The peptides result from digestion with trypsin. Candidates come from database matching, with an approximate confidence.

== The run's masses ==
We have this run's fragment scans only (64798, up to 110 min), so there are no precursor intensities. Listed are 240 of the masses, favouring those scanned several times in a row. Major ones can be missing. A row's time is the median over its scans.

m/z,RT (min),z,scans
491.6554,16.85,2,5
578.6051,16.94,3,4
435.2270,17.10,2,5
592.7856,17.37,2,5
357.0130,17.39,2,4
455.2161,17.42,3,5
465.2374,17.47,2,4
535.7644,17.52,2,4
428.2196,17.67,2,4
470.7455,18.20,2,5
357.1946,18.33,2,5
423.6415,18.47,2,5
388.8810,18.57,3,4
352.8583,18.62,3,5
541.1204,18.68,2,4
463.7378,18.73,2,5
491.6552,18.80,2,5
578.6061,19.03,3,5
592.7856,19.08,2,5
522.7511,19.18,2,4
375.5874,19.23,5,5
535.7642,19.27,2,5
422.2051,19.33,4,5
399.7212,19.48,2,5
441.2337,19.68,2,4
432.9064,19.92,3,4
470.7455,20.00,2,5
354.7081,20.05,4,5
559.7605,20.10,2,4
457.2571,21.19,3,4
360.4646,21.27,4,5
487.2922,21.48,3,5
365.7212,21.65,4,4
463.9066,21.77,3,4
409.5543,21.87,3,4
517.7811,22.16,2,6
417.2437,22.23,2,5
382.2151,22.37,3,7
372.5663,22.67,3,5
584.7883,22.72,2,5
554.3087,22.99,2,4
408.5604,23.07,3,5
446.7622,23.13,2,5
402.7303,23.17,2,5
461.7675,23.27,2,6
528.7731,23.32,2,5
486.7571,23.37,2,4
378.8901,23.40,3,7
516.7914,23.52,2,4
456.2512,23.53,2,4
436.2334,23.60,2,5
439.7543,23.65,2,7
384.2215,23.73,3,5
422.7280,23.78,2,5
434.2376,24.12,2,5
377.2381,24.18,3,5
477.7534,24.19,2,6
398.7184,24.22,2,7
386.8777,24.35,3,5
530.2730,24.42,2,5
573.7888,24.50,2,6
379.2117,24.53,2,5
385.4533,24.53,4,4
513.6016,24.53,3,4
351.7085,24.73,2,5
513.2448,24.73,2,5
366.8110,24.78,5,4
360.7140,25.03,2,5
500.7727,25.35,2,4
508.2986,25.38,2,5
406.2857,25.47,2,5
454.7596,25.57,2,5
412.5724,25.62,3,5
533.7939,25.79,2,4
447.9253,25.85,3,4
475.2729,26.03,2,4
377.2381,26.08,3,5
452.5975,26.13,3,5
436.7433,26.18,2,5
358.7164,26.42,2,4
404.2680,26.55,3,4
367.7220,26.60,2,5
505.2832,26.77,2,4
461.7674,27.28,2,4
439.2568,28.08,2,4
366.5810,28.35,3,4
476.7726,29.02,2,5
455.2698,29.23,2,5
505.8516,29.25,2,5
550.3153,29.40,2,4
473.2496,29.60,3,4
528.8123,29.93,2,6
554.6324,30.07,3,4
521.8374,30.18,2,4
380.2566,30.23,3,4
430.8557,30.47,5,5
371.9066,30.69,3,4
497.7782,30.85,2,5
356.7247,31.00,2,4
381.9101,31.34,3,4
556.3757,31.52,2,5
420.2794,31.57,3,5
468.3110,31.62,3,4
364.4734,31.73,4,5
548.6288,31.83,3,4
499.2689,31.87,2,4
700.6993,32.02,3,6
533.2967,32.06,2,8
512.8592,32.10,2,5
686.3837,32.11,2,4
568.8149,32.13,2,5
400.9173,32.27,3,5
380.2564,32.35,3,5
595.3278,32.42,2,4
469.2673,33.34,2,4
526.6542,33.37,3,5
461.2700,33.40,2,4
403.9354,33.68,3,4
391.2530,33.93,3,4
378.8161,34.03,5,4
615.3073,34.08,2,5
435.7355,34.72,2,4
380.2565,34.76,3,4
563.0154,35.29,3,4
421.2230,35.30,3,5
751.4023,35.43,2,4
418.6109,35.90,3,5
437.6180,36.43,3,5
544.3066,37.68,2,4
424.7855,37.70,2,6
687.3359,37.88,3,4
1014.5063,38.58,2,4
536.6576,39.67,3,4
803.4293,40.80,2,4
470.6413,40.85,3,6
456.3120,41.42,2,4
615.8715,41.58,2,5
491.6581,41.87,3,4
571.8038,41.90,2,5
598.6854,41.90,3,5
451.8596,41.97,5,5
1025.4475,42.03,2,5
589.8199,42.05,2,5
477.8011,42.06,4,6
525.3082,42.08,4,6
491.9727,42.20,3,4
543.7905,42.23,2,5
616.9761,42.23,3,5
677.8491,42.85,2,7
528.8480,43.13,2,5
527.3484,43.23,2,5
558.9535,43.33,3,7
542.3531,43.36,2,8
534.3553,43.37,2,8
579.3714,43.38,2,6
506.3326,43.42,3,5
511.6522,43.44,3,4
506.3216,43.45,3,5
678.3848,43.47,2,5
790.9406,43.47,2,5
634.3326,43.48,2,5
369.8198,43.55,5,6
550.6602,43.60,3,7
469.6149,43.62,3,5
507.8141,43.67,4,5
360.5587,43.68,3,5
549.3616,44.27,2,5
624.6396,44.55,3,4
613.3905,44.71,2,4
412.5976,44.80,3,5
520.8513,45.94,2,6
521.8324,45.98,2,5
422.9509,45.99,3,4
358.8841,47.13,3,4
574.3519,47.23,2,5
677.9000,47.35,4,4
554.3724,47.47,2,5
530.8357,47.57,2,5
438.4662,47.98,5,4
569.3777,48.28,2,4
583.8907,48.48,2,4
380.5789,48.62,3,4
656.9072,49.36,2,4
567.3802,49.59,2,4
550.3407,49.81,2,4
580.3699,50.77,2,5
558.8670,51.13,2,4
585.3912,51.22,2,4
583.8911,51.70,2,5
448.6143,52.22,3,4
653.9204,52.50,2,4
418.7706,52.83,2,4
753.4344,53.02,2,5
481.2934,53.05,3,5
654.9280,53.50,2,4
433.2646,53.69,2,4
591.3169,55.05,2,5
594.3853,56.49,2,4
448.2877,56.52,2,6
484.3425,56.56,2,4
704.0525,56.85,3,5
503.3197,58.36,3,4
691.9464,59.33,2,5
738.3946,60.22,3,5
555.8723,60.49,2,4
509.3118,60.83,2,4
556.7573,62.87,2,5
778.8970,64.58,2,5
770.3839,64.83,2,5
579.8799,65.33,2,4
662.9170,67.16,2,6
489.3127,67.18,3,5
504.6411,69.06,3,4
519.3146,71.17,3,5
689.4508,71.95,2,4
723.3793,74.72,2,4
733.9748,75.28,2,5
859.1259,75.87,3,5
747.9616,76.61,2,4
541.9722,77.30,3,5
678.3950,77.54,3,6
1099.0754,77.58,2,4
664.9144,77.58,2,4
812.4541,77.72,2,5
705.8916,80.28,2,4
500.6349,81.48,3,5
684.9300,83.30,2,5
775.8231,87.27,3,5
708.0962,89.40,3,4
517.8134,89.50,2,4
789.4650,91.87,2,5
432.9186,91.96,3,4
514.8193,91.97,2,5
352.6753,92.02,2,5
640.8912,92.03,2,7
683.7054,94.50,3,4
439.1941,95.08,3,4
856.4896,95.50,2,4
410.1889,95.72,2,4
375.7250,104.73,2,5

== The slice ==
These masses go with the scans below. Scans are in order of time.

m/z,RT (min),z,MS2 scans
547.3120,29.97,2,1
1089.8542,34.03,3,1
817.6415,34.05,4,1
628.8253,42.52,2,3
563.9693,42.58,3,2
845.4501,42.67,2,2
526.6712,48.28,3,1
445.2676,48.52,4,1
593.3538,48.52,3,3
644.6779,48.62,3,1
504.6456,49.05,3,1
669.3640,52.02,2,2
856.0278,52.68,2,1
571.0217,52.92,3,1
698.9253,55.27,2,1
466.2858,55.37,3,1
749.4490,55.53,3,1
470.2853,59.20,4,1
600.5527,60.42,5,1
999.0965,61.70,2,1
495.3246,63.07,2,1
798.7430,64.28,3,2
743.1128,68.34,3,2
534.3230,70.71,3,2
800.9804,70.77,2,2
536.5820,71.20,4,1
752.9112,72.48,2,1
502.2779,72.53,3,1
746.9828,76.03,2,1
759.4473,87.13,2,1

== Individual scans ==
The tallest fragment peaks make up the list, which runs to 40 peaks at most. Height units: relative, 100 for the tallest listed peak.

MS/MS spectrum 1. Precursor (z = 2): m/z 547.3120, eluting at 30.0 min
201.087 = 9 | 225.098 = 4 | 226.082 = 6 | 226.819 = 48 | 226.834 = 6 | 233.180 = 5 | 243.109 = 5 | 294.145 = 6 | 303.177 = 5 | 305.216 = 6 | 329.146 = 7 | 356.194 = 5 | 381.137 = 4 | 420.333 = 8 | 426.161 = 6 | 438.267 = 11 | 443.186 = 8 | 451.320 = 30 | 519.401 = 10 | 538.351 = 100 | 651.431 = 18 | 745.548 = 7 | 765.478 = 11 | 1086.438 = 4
Best candidate: AEQNLSK[+304.2071], probability 99%
Annotated peaks:
* 538.35 = y2
* 451.32 = y1
* 651.43 = y3
* 765.48 = y4
* 438.27 = y5-H2O++
* 201.09 = b2
* 443.19 = b4
* 329.15 = b3
* 305.22 = tag ion
* 426.16 = b4-NH3
* 356.19 = int. QNL
* 243.11 = int. QN

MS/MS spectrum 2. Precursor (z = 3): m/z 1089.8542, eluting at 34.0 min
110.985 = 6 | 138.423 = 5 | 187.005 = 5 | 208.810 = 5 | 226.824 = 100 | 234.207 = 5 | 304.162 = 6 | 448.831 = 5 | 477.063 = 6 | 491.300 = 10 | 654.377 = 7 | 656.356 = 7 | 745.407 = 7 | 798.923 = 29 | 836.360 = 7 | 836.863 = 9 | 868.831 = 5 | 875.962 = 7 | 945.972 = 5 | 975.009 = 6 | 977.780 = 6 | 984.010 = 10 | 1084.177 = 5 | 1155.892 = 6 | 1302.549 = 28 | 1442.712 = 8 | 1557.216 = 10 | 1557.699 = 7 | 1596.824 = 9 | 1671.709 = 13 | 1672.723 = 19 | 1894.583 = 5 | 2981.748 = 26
Best candidate: [+304.2071]-K[+304.2071]DEPTQSSDPGSQPNSEEQAGGEER, probability 90%
Annotated peaks:
* 798.92 = b9++
* 1302.55 = y12
* 1672.72 = y16 isotope
* 1671.71 = y16
* 491.30 = b3++
* 836.86 = y16++ isotope
* 1596.82 = b9
* 654.38 = b6++
* 875.96 = b11++
* 836.36 = y16++
* 304.16 = y2
* 975.01 = b13-NH3++
* 1084.18 = parent-NH3+++

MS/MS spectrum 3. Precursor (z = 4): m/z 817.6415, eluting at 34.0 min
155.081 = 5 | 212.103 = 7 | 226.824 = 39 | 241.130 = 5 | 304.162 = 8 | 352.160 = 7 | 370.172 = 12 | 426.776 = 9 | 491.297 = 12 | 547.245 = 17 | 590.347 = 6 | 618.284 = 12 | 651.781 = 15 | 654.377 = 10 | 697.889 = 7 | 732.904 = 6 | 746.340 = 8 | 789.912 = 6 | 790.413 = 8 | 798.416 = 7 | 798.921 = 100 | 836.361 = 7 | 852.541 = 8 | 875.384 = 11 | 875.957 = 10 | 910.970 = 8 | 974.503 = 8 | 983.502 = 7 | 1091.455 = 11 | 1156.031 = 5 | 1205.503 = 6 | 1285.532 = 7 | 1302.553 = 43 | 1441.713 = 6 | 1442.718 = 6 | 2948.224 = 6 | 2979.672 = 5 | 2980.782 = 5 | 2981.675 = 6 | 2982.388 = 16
Same neutral mass as scan 2, in a different charge state and at about the same time. Recurring here: scan 2's b3++, b6++, b9++, b11++, y2, y12 and y16++.
Best candidate: [+304.2071]-K[+304.2071]DEPTQSSDPGSQPNSEEQAGGEER, probability 99%
Annotated peaks:
* 798.92 = b9++
* 1302.55 = y12
* 547.25 = y5
* 651.78 = y12++
* 618.28 = y6
* 491.30 = b3++
* 370.17 = int. PGSQ
* 1091.46 = y10
* 875.38 = y8
* 654.38 = b6++
* 875.96 = b11++
* 426.78 = b2++
* 910.97 = b12-NH3++
* 790.41 = b9-NH3++
* 746.34 = y7
* 852.54 = b2
* 304.16 = y2
* 974.50 = b13-H2O++
* 1285.53 = y12-NH3
* 212.10 = int. PN
* 983.50 = b13++
* 836.36 = y16++
* 697.89 = b7++
* 789.91 = b9-H2O++
* 590.35 = b5++
* 1205.50 = y11
* 155.08 = int. PG

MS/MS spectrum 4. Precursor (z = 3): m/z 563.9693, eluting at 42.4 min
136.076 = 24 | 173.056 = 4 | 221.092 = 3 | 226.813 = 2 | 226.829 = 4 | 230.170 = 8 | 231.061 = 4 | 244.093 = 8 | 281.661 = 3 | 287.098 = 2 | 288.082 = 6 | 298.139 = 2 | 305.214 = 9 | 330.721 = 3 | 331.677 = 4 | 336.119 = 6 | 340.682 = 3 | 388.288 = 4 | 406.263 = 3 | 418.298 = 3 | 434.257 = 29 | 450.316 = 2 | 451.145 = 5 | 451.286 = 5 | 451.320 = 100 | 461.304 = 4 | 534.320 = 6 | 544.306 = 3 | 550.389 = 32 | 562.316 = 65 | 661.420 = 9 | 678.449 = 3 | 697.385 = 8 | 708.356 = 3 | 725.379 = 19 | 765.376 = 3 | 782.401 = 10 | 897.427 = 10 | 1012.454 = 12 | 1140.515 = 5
Best candidate: [+304.2071]-EQYGDDQVK[+304.2071], probability 99%
Annotated peaks:
* 451.32 = y1
* 562.32 = b2
* 550.39 = y2
* 434.26 = b1
* 136.08 = immonium Y
* 725.38 = b3
* 1012.45 = b6
* 897.43 = b5
* 782.40 = b4
* 661.42 = y3-NH3
* 305.21 = tag ion
* 244.09 = int. DQ
* 697.39 = a3
* 534.32 = a2
* 288.08 = int. GDD
* 336.12 = int. YGD
* 451.15 = int. YGDD
* 1140.52 = b7
* 231.06 = int. DD
* 173.06 = int. GD
* 678.45 = y3
* 708.36 = b3-NH3
* 544.31 = b2-H2O
* 406.26 = a1
* 765.38 = b4-NH3
* 221.09 = int. YG

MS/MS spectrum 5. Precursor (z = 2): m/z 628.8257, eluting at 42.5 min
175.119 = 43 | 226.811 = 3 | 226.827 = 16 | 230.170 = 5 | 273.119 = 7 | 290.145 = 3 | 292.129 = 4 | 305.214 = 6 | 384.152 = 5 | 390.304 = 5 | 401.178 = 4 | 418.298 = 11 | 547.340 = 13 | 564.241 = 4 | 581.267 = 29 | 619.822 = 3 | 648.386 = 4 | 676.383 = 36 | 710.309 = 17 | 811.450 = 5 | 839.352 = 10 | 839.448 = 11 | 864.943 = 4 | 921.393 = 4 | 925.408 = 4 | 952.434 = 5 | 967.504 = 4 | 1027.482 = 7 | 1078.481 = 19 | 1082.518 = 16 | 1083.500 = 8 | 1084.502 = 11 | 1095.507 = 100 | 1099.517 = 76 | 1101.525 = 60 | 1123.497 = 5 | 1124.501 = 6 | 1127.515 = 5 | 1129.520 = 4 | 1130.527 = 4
Best candidate: [+304.2071]-LEEYQDR, probability 99%
Annotated peaks:
* 175.12 = y1
* 676.38 = b3
* 581.27 = y4
* 710.31 = y5
* 547.34 = b2
* 839.45 = b4
* 418.30 = b1
* 839.35 = y6
* 273.12 = y2-NH3
* 305.21 = tag ion
* 811.45 = a4
* 390.30 = a1
* 967.50 = b5
* 648.39 = a3
* 401.18 = y3-NH3
* 564.24 = y4-NH3
* 619.82 = parent-H2O++
* 290.15 = y2

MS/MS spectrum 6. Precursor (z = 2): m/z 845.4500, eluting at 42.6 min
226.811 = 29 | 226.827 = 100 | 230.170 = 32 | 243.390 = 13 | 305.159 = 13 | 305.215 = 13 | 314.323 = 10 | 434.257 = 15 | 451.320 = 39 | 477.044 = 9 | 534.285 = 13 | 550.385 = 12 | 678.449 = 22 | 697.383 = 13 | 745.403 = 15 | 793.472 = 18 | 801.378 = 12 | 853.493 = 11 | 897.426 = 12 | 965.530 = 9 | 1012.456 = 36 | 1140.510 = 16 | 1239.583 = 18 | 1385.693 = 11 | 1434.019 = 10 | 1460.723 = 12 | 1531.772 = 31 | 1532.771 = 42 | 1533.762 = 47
The same neutral mass as scan 4, at another charge and at about the same time. The peaks in common include that scan's b1, b5, b6, b7, y1, y2 and y3.
Best candidate: [+304.2071]-EQYGDDQVK[+304.2071], probability 99%
Annotated peaks:
* 451.32 = y1
* 1012.46 = b6
* 678.45 = y3
* 793.47 = y4
* 1239.58 = b8
* 1140.51 = b7
* 434.26 = b1
* 305.22 = tag ion
* 697.38 = a3
* 897.43 = b5
* 550.39 = y2
* 965.53 = y6

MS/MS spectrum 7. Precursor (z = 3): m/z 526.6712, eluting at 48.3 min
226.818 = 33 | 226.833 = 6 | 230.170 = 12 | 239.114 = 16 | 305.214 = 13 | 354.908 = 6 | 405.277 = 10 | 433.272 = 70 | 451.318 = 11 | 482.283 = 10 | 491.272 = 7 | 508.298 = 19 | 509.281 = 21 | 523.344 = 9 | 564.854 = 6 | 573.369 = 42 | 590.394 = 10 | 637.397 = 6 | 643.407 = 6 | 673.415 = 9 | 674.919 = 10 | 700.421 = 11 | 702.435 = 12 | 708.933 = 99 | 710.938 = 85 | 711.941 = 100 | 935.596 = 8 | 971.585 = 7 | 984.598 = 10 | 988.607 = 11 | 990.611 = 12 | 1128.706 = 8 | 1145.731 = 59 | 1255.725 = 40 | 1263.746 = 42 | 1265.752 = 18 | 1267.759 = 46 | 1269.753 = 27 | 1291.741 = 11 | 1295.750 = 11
Best candidate: [+304.2071]-QPLSQIK[+304.2071]R, probability 99%
Annotated peaks:
* 433.27 = b1
* 1145.73 = y7
* 573.37 = y7++
* 305.21 = tag ion
* 590.39 = y2-NH3
* 405.28 = a1
* 935.60 = y5
* 1128.71 = y7-NH3
* 971.59 = b6
* 564.85 = y7-NH3++
* 643.41 = b3

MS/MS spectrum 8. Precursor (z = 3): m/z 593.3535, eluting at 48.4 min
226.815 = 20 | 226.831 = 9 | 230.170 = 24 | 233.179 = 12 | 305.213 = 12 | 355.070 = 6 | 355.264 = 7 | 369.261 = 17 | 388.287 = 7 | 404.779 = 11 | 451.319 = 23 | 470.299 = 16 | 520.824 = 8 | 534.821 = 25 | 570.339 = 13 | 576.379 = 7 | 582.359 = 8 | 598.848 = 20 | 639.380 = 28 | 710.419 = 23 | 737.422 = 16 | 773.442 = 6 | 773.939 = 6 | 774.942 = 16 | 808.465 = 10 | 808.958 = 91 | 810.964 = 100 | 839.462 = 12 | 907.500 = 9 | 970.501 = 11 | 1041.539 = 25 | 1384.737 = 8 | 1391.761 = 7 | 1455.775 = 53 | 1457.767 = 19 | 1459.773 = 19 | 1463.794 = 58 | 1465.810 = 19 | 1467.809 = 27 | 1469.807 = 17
Best candidate: [+304.2071]-K[+304.2071]AMEAGMK[+304.2071], probability 99%
Annotated peaks:
* 639.38 = y3
* 534.82 = b4++
* 1041.54 = y7
* 451.32 = y1
* 710.42 = y4
* 598.85 = b6++
* 369.26 = b1++
* 470.30 = b3++
* 570.34 = b5++
* 305.21 = tag ion
* 839.46 = y5
* 404.78 = b2++
* 970.50 = y6
* 582.36 = y2

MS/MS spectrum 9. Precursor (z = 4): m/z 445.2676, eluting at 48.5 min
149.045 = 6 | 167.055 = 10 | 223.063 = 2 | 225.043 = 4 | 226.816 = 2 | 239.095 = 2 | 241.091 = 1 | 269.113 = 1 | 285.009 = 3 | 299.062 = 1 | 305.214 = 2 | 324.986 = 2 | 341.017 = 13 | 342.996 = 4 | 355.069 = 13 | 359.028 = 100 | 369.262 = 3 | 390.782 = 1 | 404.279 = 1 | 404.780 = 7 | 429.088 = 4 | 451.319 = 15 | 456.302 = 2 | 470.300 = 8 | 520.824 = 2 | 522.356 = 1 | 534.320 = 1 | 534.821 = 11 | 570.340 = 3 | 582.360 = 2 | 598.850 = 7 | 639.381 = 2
Same neutral mass as scan 8, in a different charge state and at about the same time. The peaks in common include scan 8's b2++, b3++, b4++, b5++, b6++, y1, y2 and y3.
Best candidate: [+304.2071]-K[+304.2071]AMEAGMK[+304.2071], probability 99%
Annotated peaks:
* 451.32 = y1
* 534.82 = b4++
* 470.30 = b3++
* 404.78 = b2++
* 598.85 = b6++
* 570.34 = b5++
* 369.26 = b1++
* 639.38 = y3
* 305.21 = tag ion
* 582.36 = y2

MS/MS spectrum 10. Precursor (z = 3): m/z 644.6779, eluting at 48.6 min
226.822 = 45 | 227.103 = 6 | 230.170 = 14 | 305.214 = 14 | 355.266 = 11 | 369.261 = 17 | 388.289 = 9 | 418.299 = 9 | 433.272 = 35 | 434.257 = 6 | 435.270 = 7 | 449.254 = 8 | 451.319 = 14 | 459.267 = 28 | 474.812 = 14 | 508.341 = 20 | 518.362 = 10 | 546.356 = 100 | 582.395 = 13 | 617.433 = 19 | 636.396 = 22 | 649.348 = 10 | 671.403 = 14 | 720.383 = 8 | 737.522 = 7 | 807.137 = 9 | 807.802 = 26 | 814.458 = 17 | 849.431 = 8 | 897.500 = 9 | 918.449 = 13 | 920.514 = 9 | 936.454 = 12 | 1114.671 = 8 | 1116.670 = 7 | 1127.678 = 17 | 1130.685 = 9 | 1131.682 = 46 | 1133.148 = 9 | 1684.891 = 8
Best candidate: [+304.2071]-EQSAESVPEYGK[+304.2071], probability 99%
Annotated peaks:
* 508.34 = y2
* 451.32 = y1
* 671.40 = y3
* 305.21 = tag ion
* 918.45 = b6-H2O
* 936.45 = b6
* 649.35 = b3
* 897.50 = y5
* 720.38 = b4
* 449.25 = y5++
* 849.43 = b5
* 434.26 = b1

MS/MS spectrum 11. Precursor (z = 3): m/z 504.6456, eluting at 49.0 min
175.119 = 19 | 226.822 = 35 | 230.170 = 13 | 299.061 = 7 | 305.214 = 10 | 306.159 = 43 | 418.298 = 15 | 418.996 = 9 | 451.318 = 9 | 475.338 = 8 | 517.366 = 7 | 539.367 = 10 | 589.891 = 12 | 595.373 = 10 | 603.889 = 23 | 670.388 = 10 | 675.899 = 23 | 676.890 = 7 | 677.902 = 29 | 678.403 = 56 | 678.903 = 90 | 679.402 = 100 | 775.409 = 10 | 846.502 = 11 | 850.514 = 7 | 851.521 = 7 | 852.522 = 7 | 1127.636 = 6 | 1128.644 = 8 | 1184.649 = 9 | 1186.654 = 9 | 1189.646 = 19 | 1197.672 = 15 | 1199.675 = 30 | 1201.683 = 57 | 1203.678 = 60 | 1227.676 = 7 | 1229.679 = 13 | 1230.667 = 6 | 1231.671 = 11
Best candidate: [+304.2071]-K[+304.2071]VLAGEMR, probability 90%
Annotated peaks:
* 306.16 = y2
* 603.89 = b6++
* 175.12 = y1
* 595.37 = b6-NH3++
* 305.21 = tag ion
* 539.37 = b5++
* 775.41 = y7
* 475.34 = b3++

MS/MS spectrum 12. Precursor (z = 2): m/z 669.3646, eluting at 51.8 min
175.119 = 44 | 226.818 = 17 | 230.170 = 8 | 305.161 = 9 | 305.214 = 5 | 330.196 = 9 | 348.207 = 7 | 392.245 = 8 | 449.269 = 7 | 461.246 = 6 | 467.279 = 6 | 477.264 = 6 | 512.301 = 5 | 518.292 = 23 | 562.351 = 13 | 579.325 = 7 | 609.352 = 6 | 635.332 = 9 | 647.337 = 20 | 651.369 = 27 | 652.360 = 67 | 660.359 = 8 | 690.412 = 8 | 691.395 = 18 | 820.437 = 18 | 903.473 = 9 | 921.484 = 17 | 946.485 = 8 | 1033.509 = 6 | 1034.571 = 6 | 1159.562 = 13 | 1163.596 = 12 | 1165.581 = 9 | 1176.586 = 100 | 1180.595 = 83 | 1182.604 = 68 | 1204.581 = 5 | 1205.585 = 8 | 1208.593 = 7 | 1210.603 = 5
Best candidate: [+304.2071]-SGLEETLER, probability 99%
Annotated peaks:
* 175.12 = y1
* 518.29 = y4
* 647.34 = y5
* 691.40 = b4
* 820.44 = b5
* 921.48 = b6
* 562.35 = b3
* 903.47 = b6-H2O
* 660.36 = parent-H2O++
* 946.49 = y8
* 392.25 = b1
* 449.27 = b2
* 1034.57 = b7
* 305.21 = tag ion

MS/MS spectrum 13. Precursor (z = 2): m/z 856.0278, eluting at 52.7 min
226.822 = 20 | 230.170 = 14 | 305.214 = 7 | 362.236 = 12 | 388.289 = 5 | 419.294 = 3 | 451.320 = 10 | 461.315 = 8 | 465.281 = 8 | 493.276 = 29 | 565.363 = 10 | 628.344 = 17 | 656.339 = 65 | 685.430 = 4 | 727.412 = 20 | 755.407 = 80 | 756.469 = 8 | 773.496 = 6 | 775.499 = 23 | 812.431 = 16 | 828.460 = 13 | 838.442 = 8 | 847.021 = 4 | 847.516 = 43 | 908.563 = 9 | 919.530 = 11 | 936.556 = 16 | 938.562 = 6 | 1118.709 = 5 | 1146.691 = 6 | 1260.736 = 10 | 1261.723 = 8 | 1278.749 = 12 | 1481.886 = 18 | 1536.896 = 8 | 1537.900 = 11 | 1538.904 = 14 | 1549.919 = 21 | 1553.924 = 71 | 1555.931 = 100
Best candidate: [+304.2071]-RQLAYPINK[+304.2071], probability 99%
Annotated peaks:
* 847.52 = parent-NH3++
* 775.50 = y4
* 936.56 = b5
* 919.53 = b5-NH3
* 565.36 = y2
* 1260.74 = b8
* 451.32 = y1
* 908.56 = a5
* 756.47 = b4-NH3
* 461.32 = b1
* 305.21 = tag ion
* 1146.69 = b7
* 938.56 = y5
* 773.50 = b4
* 847.02 = parent-H2O++
* 685.43 = b3-NH3

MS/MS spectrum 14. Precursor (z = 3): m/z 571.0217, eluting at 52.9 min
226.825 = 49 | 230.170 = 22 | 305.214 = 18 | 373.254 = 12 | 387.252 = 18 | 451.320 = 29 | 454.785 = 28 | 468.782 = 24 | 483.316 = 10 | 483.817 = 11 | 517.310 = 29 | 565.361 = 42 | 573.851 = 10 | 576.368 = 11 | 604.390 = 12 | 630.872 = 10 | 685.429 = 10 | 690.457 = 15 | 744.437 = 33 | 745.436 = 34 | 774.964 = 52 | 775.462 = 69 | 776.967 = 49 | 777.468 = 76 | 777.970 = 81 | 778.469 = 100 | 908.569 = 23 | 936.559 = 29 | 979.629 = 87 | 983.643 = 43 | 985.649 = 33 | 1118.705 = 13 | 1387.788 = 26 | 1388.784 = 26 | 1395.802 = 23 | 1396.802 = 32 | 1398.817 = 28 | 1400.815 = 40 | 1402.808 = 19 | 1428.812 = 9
Same neutral mass as scan 13, in a different charge state and at about the same time. The peaks in common include that scan's b5, y1 and y2.
Best candidate: [+304.2071]-RQLAYPINK[+304.2071], probability 99%
Annotated peaks:
* 565.36 = y2
* 451.32 = y1
* 936.56 = b5
* 517.31 = b6++
* 468.78 = b5++
* 908.57 = a5
* 387.25 = b4++
* 305.21 = tag ion
* 630.87 = b8++
* 685.43 = b3-NH3
* 573.85 = b7++

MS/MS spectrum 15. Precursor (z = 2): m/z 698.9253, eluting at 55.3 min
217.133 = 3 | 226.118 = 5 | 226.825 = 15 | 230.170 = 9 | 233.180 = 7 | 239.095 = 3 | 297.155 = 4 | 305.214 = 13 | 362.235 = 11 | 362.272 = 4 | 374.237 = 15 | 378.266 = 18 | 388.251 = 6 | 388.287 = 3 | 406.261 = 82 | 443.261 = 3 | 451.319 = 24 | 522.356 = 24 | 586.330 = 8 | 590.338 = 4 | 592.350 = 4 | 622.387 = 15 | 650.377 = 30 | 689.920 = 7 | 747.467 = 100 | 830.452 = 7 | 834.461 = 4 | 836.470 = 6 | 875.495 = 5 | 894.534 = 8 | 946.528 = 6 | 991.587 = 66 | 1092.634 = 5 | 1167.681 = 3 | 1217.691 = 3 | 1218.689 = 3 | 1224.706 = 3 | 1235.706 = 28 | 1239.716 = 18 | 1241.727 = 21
Best candidate: [+304.2071]-TPFPQAK[+304.2071], probability 95%
Annotated peaks:
* 747.47 = y4
* 406.26 = b1
* 991.59 = y6
* 650.38 = b3
* 451.32 = y1
* 522.36 = y2
* 378.27 = a1
* 622.39 = a3
* 374.24 = y4++
* 305.21 = tag ion
* 894.53 = y5
* 689.92 = parent-H2O++
* 946.53 = b6
* 226.12 = int. PQ
* 875.50 = b5
* 297.16 = int. PQA

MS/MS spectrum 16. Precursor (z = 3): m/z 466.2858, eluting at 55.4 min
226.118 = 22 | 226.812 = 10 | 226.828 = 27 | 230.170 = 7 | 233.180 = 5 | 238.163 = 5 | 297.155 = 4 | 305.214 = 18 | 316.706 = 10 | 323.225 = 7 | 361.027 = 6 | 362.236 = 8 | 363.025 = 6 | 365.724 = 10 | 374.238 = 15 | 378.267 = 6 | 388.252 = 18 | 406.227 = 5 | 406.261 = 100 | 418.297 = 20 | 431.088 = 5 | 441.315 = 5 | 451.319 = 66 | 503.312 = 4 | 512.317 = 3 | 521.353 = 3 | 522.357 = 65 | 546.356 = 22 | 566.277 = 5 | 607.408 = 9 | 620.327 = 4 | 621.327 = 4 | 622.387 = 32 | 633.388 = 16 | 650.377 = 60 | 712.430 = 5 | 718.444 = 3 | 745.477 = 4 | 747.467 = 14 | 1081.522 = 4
Same neutral mass as scan 15, in a different charge state and at about the same time. Shared peaks include scan 15's b1, b3, y1, y2, y4 and y4++.
Best candidate: [+304.2071]-TPFPQAK[+304.2071], probability 95%
Annotated peaks:
* 406.26 = b1
* 451.32 = y1
* 522.36 = y2
* 650.38 = b3
* 622.39 = a3
* 226.12 = int. PQ
* 305.21 = tag ion
* 633.39 = y3-NH3
* 374.24 = y4++
* 747.47 = y4
* 365.72 = y4-NH3++
* 378.27 = a1
* 297.16 = int. PQA
* 503.31 = b2

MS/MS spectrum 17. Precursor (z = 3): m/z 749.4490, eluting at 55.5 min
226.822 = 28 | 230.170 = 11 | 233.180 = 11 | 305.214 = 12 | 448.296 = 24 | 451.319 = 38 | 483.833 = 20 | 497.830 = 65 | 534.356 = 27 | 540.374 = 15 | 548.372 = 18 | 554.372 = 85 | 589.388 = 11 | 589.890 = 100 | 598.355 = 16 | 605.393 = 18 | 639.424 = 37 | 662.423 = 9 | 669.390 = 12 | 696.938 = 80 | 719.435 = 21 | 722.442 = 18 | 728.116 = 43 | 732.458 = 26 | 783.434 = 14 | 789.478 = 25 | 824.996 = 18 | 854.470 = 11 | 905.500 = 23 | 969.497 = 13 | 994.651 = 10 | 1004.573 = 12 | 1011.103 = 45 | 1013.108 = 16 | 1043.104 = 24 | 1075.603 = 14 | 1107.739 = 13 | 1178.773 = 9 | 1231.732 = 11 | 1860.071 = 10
Best candidate: [+304.2071]-K[+304.2071]GTVIAVDANAM[+15.9949]K[+304.2071], probability 99%
Annotated peaks:
* 589.89 = b6++
* 554.37 = b5++
* 696.94 = b8++
* 497.83 = b4++
* 728.12 = parent-CH4SO+++
* 451.32 = y1
* 639.42 = b7++
* 534.36 = y2-CH4SO
* 732.46 = b9++
* 789.48 = b10++
* 448.30 = b3++
* 905.50 = y6-CH4SO
* 719.44 = y4-CH4SO
* 825.00 = b11++
* 605.39 = y3-CH4SO
* 598.36 = y2
* 1075.60 = y8-CH4SO
* 783.43 = y4
* 969.50 = y6
* 1107.74 = b5
* 669.39 = y3
* 1004.57 = y7-CH4SO
* 305.21 = tag ion
* 854.47 = y5
* 994.65 = b4
* 1178.77 = b6

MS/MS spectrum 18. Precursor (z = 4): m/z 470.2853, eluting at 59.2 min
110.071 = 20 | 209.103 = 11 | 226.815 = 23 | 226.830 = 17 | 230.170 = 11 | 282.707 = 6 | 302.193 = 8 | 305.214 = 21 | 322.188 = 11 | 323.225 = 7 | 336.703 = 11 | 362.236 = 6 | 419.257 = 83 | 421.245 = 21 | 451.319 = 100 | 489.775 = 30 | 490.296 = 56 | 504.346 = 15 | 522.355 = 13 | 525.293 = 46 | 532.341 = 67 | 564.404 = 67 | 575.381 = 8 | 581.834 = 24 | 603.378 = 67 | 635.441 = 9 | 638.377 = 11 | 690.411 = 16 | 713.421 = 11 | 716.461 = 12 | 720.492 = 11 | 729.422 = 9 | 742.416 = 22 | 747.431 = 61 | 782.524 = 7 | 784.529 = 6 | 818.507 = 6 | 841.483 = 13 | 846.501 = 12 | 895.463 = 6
Best candidate: [+304.2071]-NIAIIAHVD[-18.0106]HGK[+304.2071], probability 85%
Annotated peaks:
* 451.32 = y1
* 419.26 = b1
* 603.38 = b3
* 532.34 = b2
* 525.29 = y7++
* 489.78 = y6++
* 581.83 = y8++
* 742.42 = y4
* 421.25 = y5++
* 305.21 = tag ion
* 110.07 = immonium H
* 504.35 = a2
* 841.48 = y5
* 716.46 = b4
* 322.19 = int. IAH
* 209.10 = int. AH
* 638.38 = y9++
* 575.38 = a3

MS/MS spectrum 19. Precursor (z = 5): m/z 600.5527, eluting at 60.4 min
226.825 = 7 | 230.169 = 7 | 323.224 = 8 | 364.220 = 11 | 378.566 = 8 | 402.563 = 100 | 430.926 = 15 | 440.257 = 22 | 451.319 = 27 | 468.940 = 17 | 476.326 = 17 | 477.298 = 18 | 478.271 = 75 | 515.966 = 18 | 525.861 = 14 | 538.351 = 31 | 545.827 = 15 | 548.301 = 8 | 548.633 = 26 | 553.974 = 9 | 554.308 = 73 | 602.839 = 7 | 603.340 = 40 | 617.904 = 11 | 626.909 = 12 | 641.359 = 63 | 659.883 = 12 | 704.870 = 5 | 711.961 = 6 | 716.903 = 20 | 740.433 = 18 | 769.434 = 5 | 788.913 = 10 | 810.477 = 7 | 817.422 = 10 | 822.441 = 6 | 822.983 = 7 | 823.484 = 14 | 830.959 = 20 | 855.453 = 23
Best candidate: [+304.2071]-TK[+304.2071]IVTTLGPATDRDNNLEK[+304.2071], probability 90%
Annotated peaks:
* 451.32 = y1
* 476.33 = b3++
* 525.86 = b4++
* 626.91 = b6++
* 617.90 = b6-H2O++
* 817.42 = y12++
* 788.91 = y11++
* 711.96 = b8++
* 704.87 = y9++
* 769.43 = b16+++

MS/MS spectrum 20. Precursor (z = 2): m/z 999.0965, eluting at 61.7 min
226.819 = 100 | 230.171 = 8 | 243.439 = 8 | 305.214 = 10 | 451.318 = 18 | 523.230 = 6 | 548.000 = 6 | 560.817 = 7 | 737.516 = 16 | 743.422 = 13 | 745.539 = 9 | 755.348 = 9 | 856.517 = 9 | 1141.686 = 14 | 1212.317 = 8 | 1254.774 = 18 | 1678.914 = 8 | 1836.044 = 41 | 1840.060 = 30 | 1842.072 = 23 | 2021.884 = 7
Best candidate: [+304.2071]-K[+304.2071]FQEIYEK[+304.2071], probability 98%
Annotated peaks:
* 451.32 = y1
* 1254.77 = b5
* 737.52 = b1
* 1141.69 = b4
* 743.42 = y3
* 305.21 = tag ion
* 856.52 = y4

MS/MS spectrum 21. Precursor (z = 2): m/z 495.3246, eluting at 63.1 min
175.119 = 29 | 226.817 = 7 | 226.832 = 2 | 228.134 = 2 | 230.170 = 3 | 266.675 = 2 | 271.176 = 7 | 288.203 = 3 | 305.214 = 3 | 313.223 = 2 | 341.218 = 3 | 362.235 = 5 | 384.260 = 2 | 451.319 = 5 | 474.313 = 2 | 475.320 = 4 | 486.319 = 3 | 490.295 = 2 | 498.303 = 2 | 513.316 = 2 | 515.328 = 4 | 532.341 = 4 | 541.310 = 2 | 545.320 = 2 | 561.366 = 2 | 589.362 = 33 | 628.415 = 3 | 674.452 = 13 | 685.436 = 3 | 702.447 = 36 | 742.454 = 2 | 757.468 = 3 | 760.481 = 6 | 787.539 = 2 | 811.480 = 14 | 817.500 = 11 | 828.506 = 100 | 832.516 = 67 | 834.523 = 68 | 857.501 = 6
Best candidate: [+304.2071]-GLGGLIR, probability 90%
Annotated peaks:
* 702.45 = b5
* 589.36 = b4
* 175.12 = y1
* 674.45 = a5
* 271.18 = y2-NH3
* 362.24 = b1
* 515.33 = y5
* 532.34 = b3
* 475.32 = b2
* 628.42 = y6
* 486.32 = parent-H2O++
* 341.22 = int. LGGL
* 305.21 = tag ion
* 288.20 = y2
* 498.30 = y5-NH3
* 384.26 = y3-NH3
* 228.13 = int. LGG
* 561.37 = a4

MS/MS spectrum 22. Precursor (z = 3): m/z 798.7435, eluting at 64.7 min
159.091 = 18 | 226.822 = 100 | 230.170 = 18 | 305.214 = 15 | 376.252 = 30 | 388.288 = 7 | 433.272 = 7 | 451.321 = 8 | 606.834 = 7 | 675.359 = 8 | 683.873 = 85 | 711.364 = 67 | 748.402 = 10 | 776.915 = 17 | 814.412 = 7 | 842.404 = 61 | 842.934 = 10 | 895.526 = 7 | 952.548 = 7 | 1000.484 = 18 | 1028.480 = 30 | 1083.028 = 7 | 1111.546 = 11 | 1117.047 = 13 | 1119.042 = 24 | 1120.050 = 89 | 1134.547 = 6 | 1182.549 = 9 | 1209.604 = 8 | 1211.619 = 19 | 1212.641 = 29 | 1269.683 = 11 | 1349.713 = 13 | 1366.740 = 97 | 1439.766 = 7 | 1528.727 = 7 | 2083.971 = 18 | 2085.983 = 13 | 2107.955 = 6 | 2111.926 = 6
Best candidate: [+304.2071]-AGYDMWPGPYGSGGSRK[+304.2071], probability 99%
Annotated peaks:
* 1366.74 = y11
* 683.87 = y11++
* 711.36 = b4
* 842.40 = b5
* 376.25 = b1
* 1028.48 = b6
* 159.09 = immonium W
* 1000.48 = a6
* 776.92 = y12++
* 305.21 = tag ion
* 1349.71 = y11-NH3
* 1269.68 = y10
* 1182.55 = b8
* 451.32 = y1
* 675.36 = y11-NH3++
* 814.41 = a5
* 606.83 = y9++
* 952.55 = y7
* 433.27 = b2
* 895.53 = y6

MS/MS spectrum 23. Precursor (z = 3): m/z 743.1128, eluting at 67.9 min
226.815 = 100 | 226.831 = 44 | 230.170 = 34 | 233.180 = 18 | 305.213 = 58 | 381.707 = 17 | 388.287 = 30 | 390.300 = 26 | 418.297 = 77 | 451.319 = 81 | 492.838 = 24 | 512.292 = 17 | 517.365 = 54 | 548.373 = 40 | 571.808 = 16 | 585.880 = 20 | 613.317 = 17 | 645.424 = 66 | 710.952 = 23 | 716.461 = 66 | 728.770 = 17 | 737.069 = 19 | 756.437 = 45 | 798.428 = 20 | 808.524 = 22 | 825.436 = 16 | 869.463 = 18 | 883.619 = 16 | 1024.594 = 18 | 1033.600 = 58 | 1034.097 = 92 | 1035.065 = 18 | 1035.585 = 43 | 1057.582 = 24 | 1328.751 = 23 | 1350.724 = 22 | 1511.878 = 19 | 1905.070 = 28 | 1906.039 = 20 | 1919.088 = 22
Best candidate: [+304.2071]-LVQAPEDWTK[+304.2071]K[+304.2071], probability 99%
Annotated peaks:
* 451.32 = y1
* 418.30 = b1
* 645.42 = b3
* 716.46 = b4
* 305.21 = tag ion
* 517.37 = b2
* 756.44 = y7++
* 390.30 = a1
* 1057.58 = b7
* 492.84 = y3++
* 585.88 = y4++
* 1511.88 = y7
* 883.62 = y2

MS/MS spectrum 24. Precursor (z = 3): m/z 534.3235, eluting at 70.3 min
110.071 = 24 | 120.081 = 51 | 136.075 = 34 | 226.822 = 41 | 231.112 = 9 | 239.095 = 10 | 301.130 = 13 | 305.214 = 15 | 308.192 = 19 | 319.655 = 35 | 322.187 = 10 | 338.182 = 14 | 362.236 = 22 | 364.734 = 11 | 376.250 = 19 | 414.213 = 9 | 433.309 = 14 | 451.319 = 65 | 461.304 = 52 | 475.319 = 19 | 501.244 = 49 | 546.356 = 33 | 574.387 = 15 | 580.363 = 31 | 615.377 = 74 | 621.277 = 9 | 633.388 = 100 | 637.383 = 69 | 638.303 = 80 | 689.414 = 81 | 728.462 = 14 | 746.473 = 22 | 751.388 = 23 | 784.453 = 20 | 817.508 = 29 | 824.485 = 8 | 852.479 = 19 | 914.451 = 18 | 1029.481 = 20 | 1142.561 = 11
Best candidate: [+304.2071]-AVASIAFGEK[+304.2071], probability 99%
Annotated peaks:
* 633.39 = b4
* 615.38 = b4-H2O
* 637.38 = y3
* 451.32 = y1
* 120.08 = immonium F
* 546.36 = b3
* 580.36 = y2
* 817.51 = b6
* 746.47 = b5
* 784.45 = y4
* 475.32 = b2
* 376.25 = b1
* 305.21 = tag ion
* 433.31 = y1-H2O
* 728.46 = b5-H2O
Probable co-eluting peptide: [+304.2071]-GVIDYLHYYR/3 at m/z 534.96, with y2 338.18, b2 461.30, y3 501.24, b3 574.39, y4 638.30, b4 689.41, y5 751.39, b5 852.48, y6 914.45, y7 1029.48, y8 1142.56

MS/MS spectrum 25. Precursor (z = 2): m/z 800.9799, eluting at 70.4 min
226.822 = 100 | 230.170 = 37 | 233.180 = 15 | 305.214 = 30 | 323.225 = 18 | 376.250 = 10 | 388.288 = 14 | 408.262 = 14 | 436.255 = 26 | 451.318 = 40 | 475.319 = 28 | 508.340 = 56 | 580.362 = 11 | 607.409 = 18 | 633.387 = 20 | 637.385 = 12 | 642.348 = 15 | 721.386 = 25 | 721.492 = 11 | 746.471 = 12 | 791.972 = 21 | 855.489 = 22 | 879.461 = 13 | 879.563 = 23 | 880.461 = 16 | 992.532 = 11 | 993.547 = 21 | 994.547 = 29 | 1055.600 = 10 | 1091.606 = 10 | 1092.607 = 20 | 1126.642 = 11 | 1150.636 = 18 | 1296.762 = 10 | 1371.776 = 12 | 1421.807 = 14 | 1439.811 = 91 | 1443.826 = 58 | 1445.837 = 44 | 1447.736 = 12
The same neutral mass as scan 24, in a different charge state and at about the same time. Recurring here: scan 24's b1, b2, b4, b5, y1, y2 and y3.
Best candidate: [+304.2071]-AVASIAFGEK[+304.2071], probability 99%
Annotated peaks:
* 451.32 = y1
* 305.21 = tag ion
* 475.32 = b2
* 855.49 = y5
* 791.97 = parent-H2O++
* 633.39 = b4
* 1150.64 = b9
* 637.39 = y3
* 746.47 = b5
* 580.36 = y2
* 1126.64 = y8
* 1055.60 = y7
* 376.25 = b1
Probable co-eluting peptide: [+304.2071]-MGLDGTLVGK[+304.2071]/2 at m/z 799.97, with y2 508.34, y3 607.41, b4 721.39, b7 992.53, b8 1091.61

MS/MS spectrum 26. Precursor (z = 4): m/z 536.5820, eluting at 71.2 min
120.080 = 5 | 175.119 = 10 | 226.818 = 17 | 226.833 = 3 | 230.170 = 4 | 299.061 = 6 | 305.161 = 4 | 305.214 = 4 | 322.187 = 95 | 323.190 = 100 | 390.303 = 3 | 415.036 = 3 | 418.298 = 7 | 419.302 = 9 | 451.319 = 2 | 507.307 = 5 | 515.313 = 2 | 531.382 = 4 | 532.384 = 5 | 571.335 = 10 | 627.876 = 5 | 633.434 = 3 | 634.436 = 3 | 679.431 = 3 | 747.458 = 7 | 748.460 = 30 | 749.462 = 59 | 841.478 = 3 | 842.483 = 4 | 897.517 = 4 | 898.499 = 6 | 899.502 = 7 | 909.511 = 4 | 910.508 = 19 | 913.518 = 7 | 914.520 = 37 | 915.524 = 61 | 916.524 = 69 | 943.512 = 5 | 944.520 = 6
Best candidate: [+304.2071]-SRPSAPIQIPIVEK[+304.2071], probability 90%
Annotated peaks:
* 571.34 = b8++
* 507.31 = b7++
* 627.88 = b9++
* 305.21 = tag ion
* 679.43 = y3
* 451.32 = y1

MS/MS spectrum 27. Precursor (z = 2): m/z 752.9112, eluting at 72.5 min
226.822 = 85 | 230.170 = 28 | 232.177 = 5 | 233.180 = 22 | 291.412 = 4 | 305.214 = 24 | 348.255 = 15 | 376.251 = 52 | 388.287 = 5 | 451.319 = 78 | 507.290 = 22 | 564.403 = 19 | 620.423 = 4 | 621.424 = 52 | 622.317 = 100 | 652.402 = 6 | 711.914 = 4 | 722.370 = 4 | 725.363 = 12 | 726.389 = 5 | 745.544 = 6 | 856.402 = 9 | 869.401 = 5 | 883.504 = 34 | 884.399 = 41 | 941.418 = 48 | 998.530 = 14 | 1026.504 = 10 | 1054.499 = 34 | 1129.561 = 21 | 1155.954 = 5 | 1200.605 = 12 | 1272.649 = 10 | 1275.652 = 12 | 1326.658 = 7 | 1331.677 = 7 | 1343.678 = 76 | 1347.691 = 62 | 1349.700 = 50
Best candidate: [+304.2071]-AMDMMGIK[+304.2071], probability 99%
Annotated peaks:
* 622.32 = b3
* 451.32 = y1
* 376.25 = b1
* 621.42 = y3
* 941.42 = b6
* 884.40 = b5
* 883.50 = y5
* 1054.50 = b7
* 305.21 = tag ion
* 507.29 = b2
* 1129.56 = y7
* 564.40 = y2
* 348.26 = a1
* 998.53 = y6
* 1026.50 = a7
* 856.40 = a5

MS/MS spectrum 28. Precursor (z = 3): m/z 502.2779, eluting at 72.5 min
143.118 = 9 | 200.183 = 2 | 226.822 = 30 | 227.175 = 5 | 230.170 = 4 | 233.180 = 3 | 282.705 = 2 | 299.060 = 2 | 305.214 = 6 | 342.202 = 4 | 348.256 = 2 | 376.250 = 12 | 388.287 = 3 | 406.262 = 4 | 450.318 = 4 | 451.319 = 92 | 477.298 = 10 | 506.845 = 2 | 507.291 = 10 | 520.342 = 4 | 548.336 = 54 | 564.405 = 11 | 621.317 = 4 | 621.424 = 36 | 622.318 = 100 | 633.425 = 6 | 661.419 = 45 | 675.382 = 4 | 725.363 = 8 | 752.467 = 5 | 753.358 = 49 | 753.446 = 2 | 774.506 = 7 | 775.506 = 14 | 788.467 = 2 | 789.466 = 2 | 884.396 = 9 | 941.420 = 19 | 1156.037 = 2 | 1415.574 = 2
Same neutral mass as scan 27, in a different charge state and at about the same time. Recurring here: scan 27's b1, b2, b3, b5, b6, y1, y2 and y3.
Best candidate: [+304.2071]-AMDMMGIK[+304.2071], probability 99%
Annotated peaks:
* 622.32 = b3
* 451.32 = y1
* 753.36 = b4
* 621.42 = y3
* 941.42 = b6
* 376.25 = b1
* 564.41 = y2
* 507.29 = b2
* 884.40 = b5
* 725.36 = a4
* 305.21 = tag ion
* 752.47 = y4
* 282.71 = y2++
* 348.26 = a1

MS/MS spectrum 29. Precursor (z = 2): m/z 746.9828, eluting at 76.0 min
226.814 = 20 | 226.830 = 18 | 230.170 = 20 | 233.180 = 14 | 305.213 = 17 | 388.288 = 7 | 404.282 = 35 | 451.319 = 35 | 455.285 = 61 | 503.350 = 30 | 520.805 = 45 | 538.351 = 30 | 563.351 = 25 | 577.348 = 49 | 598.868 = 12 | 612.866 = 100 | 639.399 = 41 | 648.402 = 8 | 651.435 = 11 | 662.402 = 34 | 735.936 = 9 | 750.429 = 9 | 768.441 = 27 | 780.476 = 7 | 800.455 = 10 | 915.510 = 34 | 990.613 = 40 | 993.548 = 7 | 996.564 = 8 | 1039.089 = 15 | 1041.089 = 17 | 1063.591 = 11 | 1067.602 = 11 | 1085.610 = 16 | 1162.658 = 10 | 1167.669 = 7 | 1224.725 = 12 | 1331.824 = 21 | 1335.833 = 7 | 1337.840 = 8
Best candidate: [+304.2071]-VVPLESLK[+304.2071], probability 95%
Annotated peaks:
* 990.61 = y6
* 451.32 = y1
* 404.28 = b1
* 503.35 = b2
* 305.21 = tag ion
* 651.44 = y3
* 780.48 = y4
Probable co-eluting peptide: [+304.2071]-GK[+304.2071]DMIAVFETSK[+304.2071]/3 at m/z 746.77, with y2 538.35, y3 639.40, y4 768.44, y5 915.51, y7 1085.61, b6 1224.73

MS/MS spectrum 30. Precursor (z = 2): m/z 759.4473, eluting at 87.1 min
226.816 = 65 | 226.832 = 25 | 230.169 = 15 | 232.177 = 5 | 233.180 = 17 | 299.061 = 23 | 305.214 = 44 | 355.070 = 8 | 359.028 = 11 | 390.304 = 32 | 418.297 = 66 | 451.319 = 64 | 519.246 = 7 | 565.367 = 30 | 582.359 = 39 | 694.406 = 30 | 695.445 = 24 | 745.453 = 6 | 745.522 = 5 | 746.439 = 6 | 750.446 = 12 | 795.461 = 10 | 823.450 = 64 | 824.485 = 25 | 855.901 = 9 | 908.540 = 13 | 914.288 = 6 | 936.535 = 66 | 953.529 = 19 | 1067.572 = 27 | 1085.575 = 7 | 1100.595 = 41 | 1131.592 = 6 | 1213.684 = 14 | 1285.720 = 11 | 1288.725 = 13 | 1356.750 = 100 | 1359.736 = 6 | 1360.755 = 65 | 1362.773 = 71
Best candidate: [+304.2071]-LFEELMK[+304.2071], probability 99%
Annotated peaks:
* 936.54 = b5
* 418.30 = b1
* 451.32 = y1
* 823.45 = b4
* 305.21 = tag ion
* 1100.60 = y6
* 582.36 = y2
* 390.30 = a1
* 694.41 = b3
* 565.37 = b2
* 1067.57 = b6
* 824.49 = y4
* 695.45 = y3
* 953.53 = y5
* 908.54 = a5
* 750.45 = parent-H2O++
* 795.46 = a4
* 519.25 = int. FEEL

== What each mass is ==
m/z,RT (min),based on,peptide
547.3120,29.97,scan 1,AEQNLSK[+304.2071]
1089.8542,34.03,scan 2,[+304.2071]-K[+304.2071]DEPTQSSDPGSQPNSEEQAGGEER
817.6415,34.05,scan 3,[+304.2071]-K[+304.2071]DEPTQSSDPGSQPNSEEQAGGEER
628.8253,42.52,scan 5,[+304.2071]-LEEYQDR
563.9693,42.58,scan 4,[+304.2071]-EQYGDDQVK[+304.2071]
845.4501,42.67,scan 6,[+304.2071]-EQYGDDQVK[+304.2071]
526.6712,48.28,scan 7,[+304.2071]-QPLSQIK[+304.2071]R
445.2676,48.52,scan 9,[+304.2071]-K[+304.2071]AMEAGMK[+304.2071]
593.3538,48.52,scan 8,[+304.2071]-K[+304.2071]AMEAGMK[+304.2071]
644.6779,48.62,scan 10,[+304.2071]-EQSAESVPEYGK[+304.2071]
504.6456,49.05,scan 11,[+304.2071]-K[+304.2071]VLAGEMR
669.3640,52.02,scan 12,[+304.2071]-SGLEETLER
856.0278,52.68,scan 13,[+304.2071]-RQLAYPINK[+304.2071]
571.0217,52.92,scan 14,[+304.2071]-RQLAYPINK[+304.2071]
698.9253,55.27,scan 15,[+304.2071]-TPFPQAK[+304.2071]
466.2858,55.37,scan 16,[+304.2071]-TPFPQAK[+304.2071]
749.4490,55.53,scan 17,[+304.2071]-K[+304.2071]GTVIAVDANAM[+15.9949]K[+304.2071]
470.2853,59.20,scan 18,[+304.2071]-NIAIIAHVD[-18.0106]HGK[+304.2071]
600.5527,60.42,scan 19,[+304.2071]-TK[+304.2071]IVTTLGPATDRDNNLEK[+304.2071]
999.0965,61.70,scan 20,[+304.2071]-K[+304.2071]FQEIYEK[+304.2071]
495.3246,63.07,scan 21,[+304.2071]-GLGGLIR
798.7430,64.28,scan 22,[+304.2071]-AGYDMWPGPYGSGGSRK[+304.2071]
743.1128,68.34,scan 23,[+304.2071]-LVQAPEDWTK[+304.2071]K[+304.2071]
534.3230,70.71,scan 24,[+304.2071]-AVASIAFGEK[+304.2071]
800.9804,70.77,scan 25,[+304.2071]-AVASIAFGEK[+304.2071]
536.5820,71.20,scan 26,[+304.2071]-SRPSAPIQIPIVEK[+304.2071]
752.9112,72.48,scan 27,[+304.2071]-AMDMMGIK[+304.2071]
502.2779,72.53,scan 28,[+304.2071]-AMDMMGIK[+304.2071]
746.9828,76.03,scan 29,[+304.2071]-VVPLESLK[+304.2071]
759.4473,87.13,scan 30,[+304.2071]-LFEELMK[+304.2071]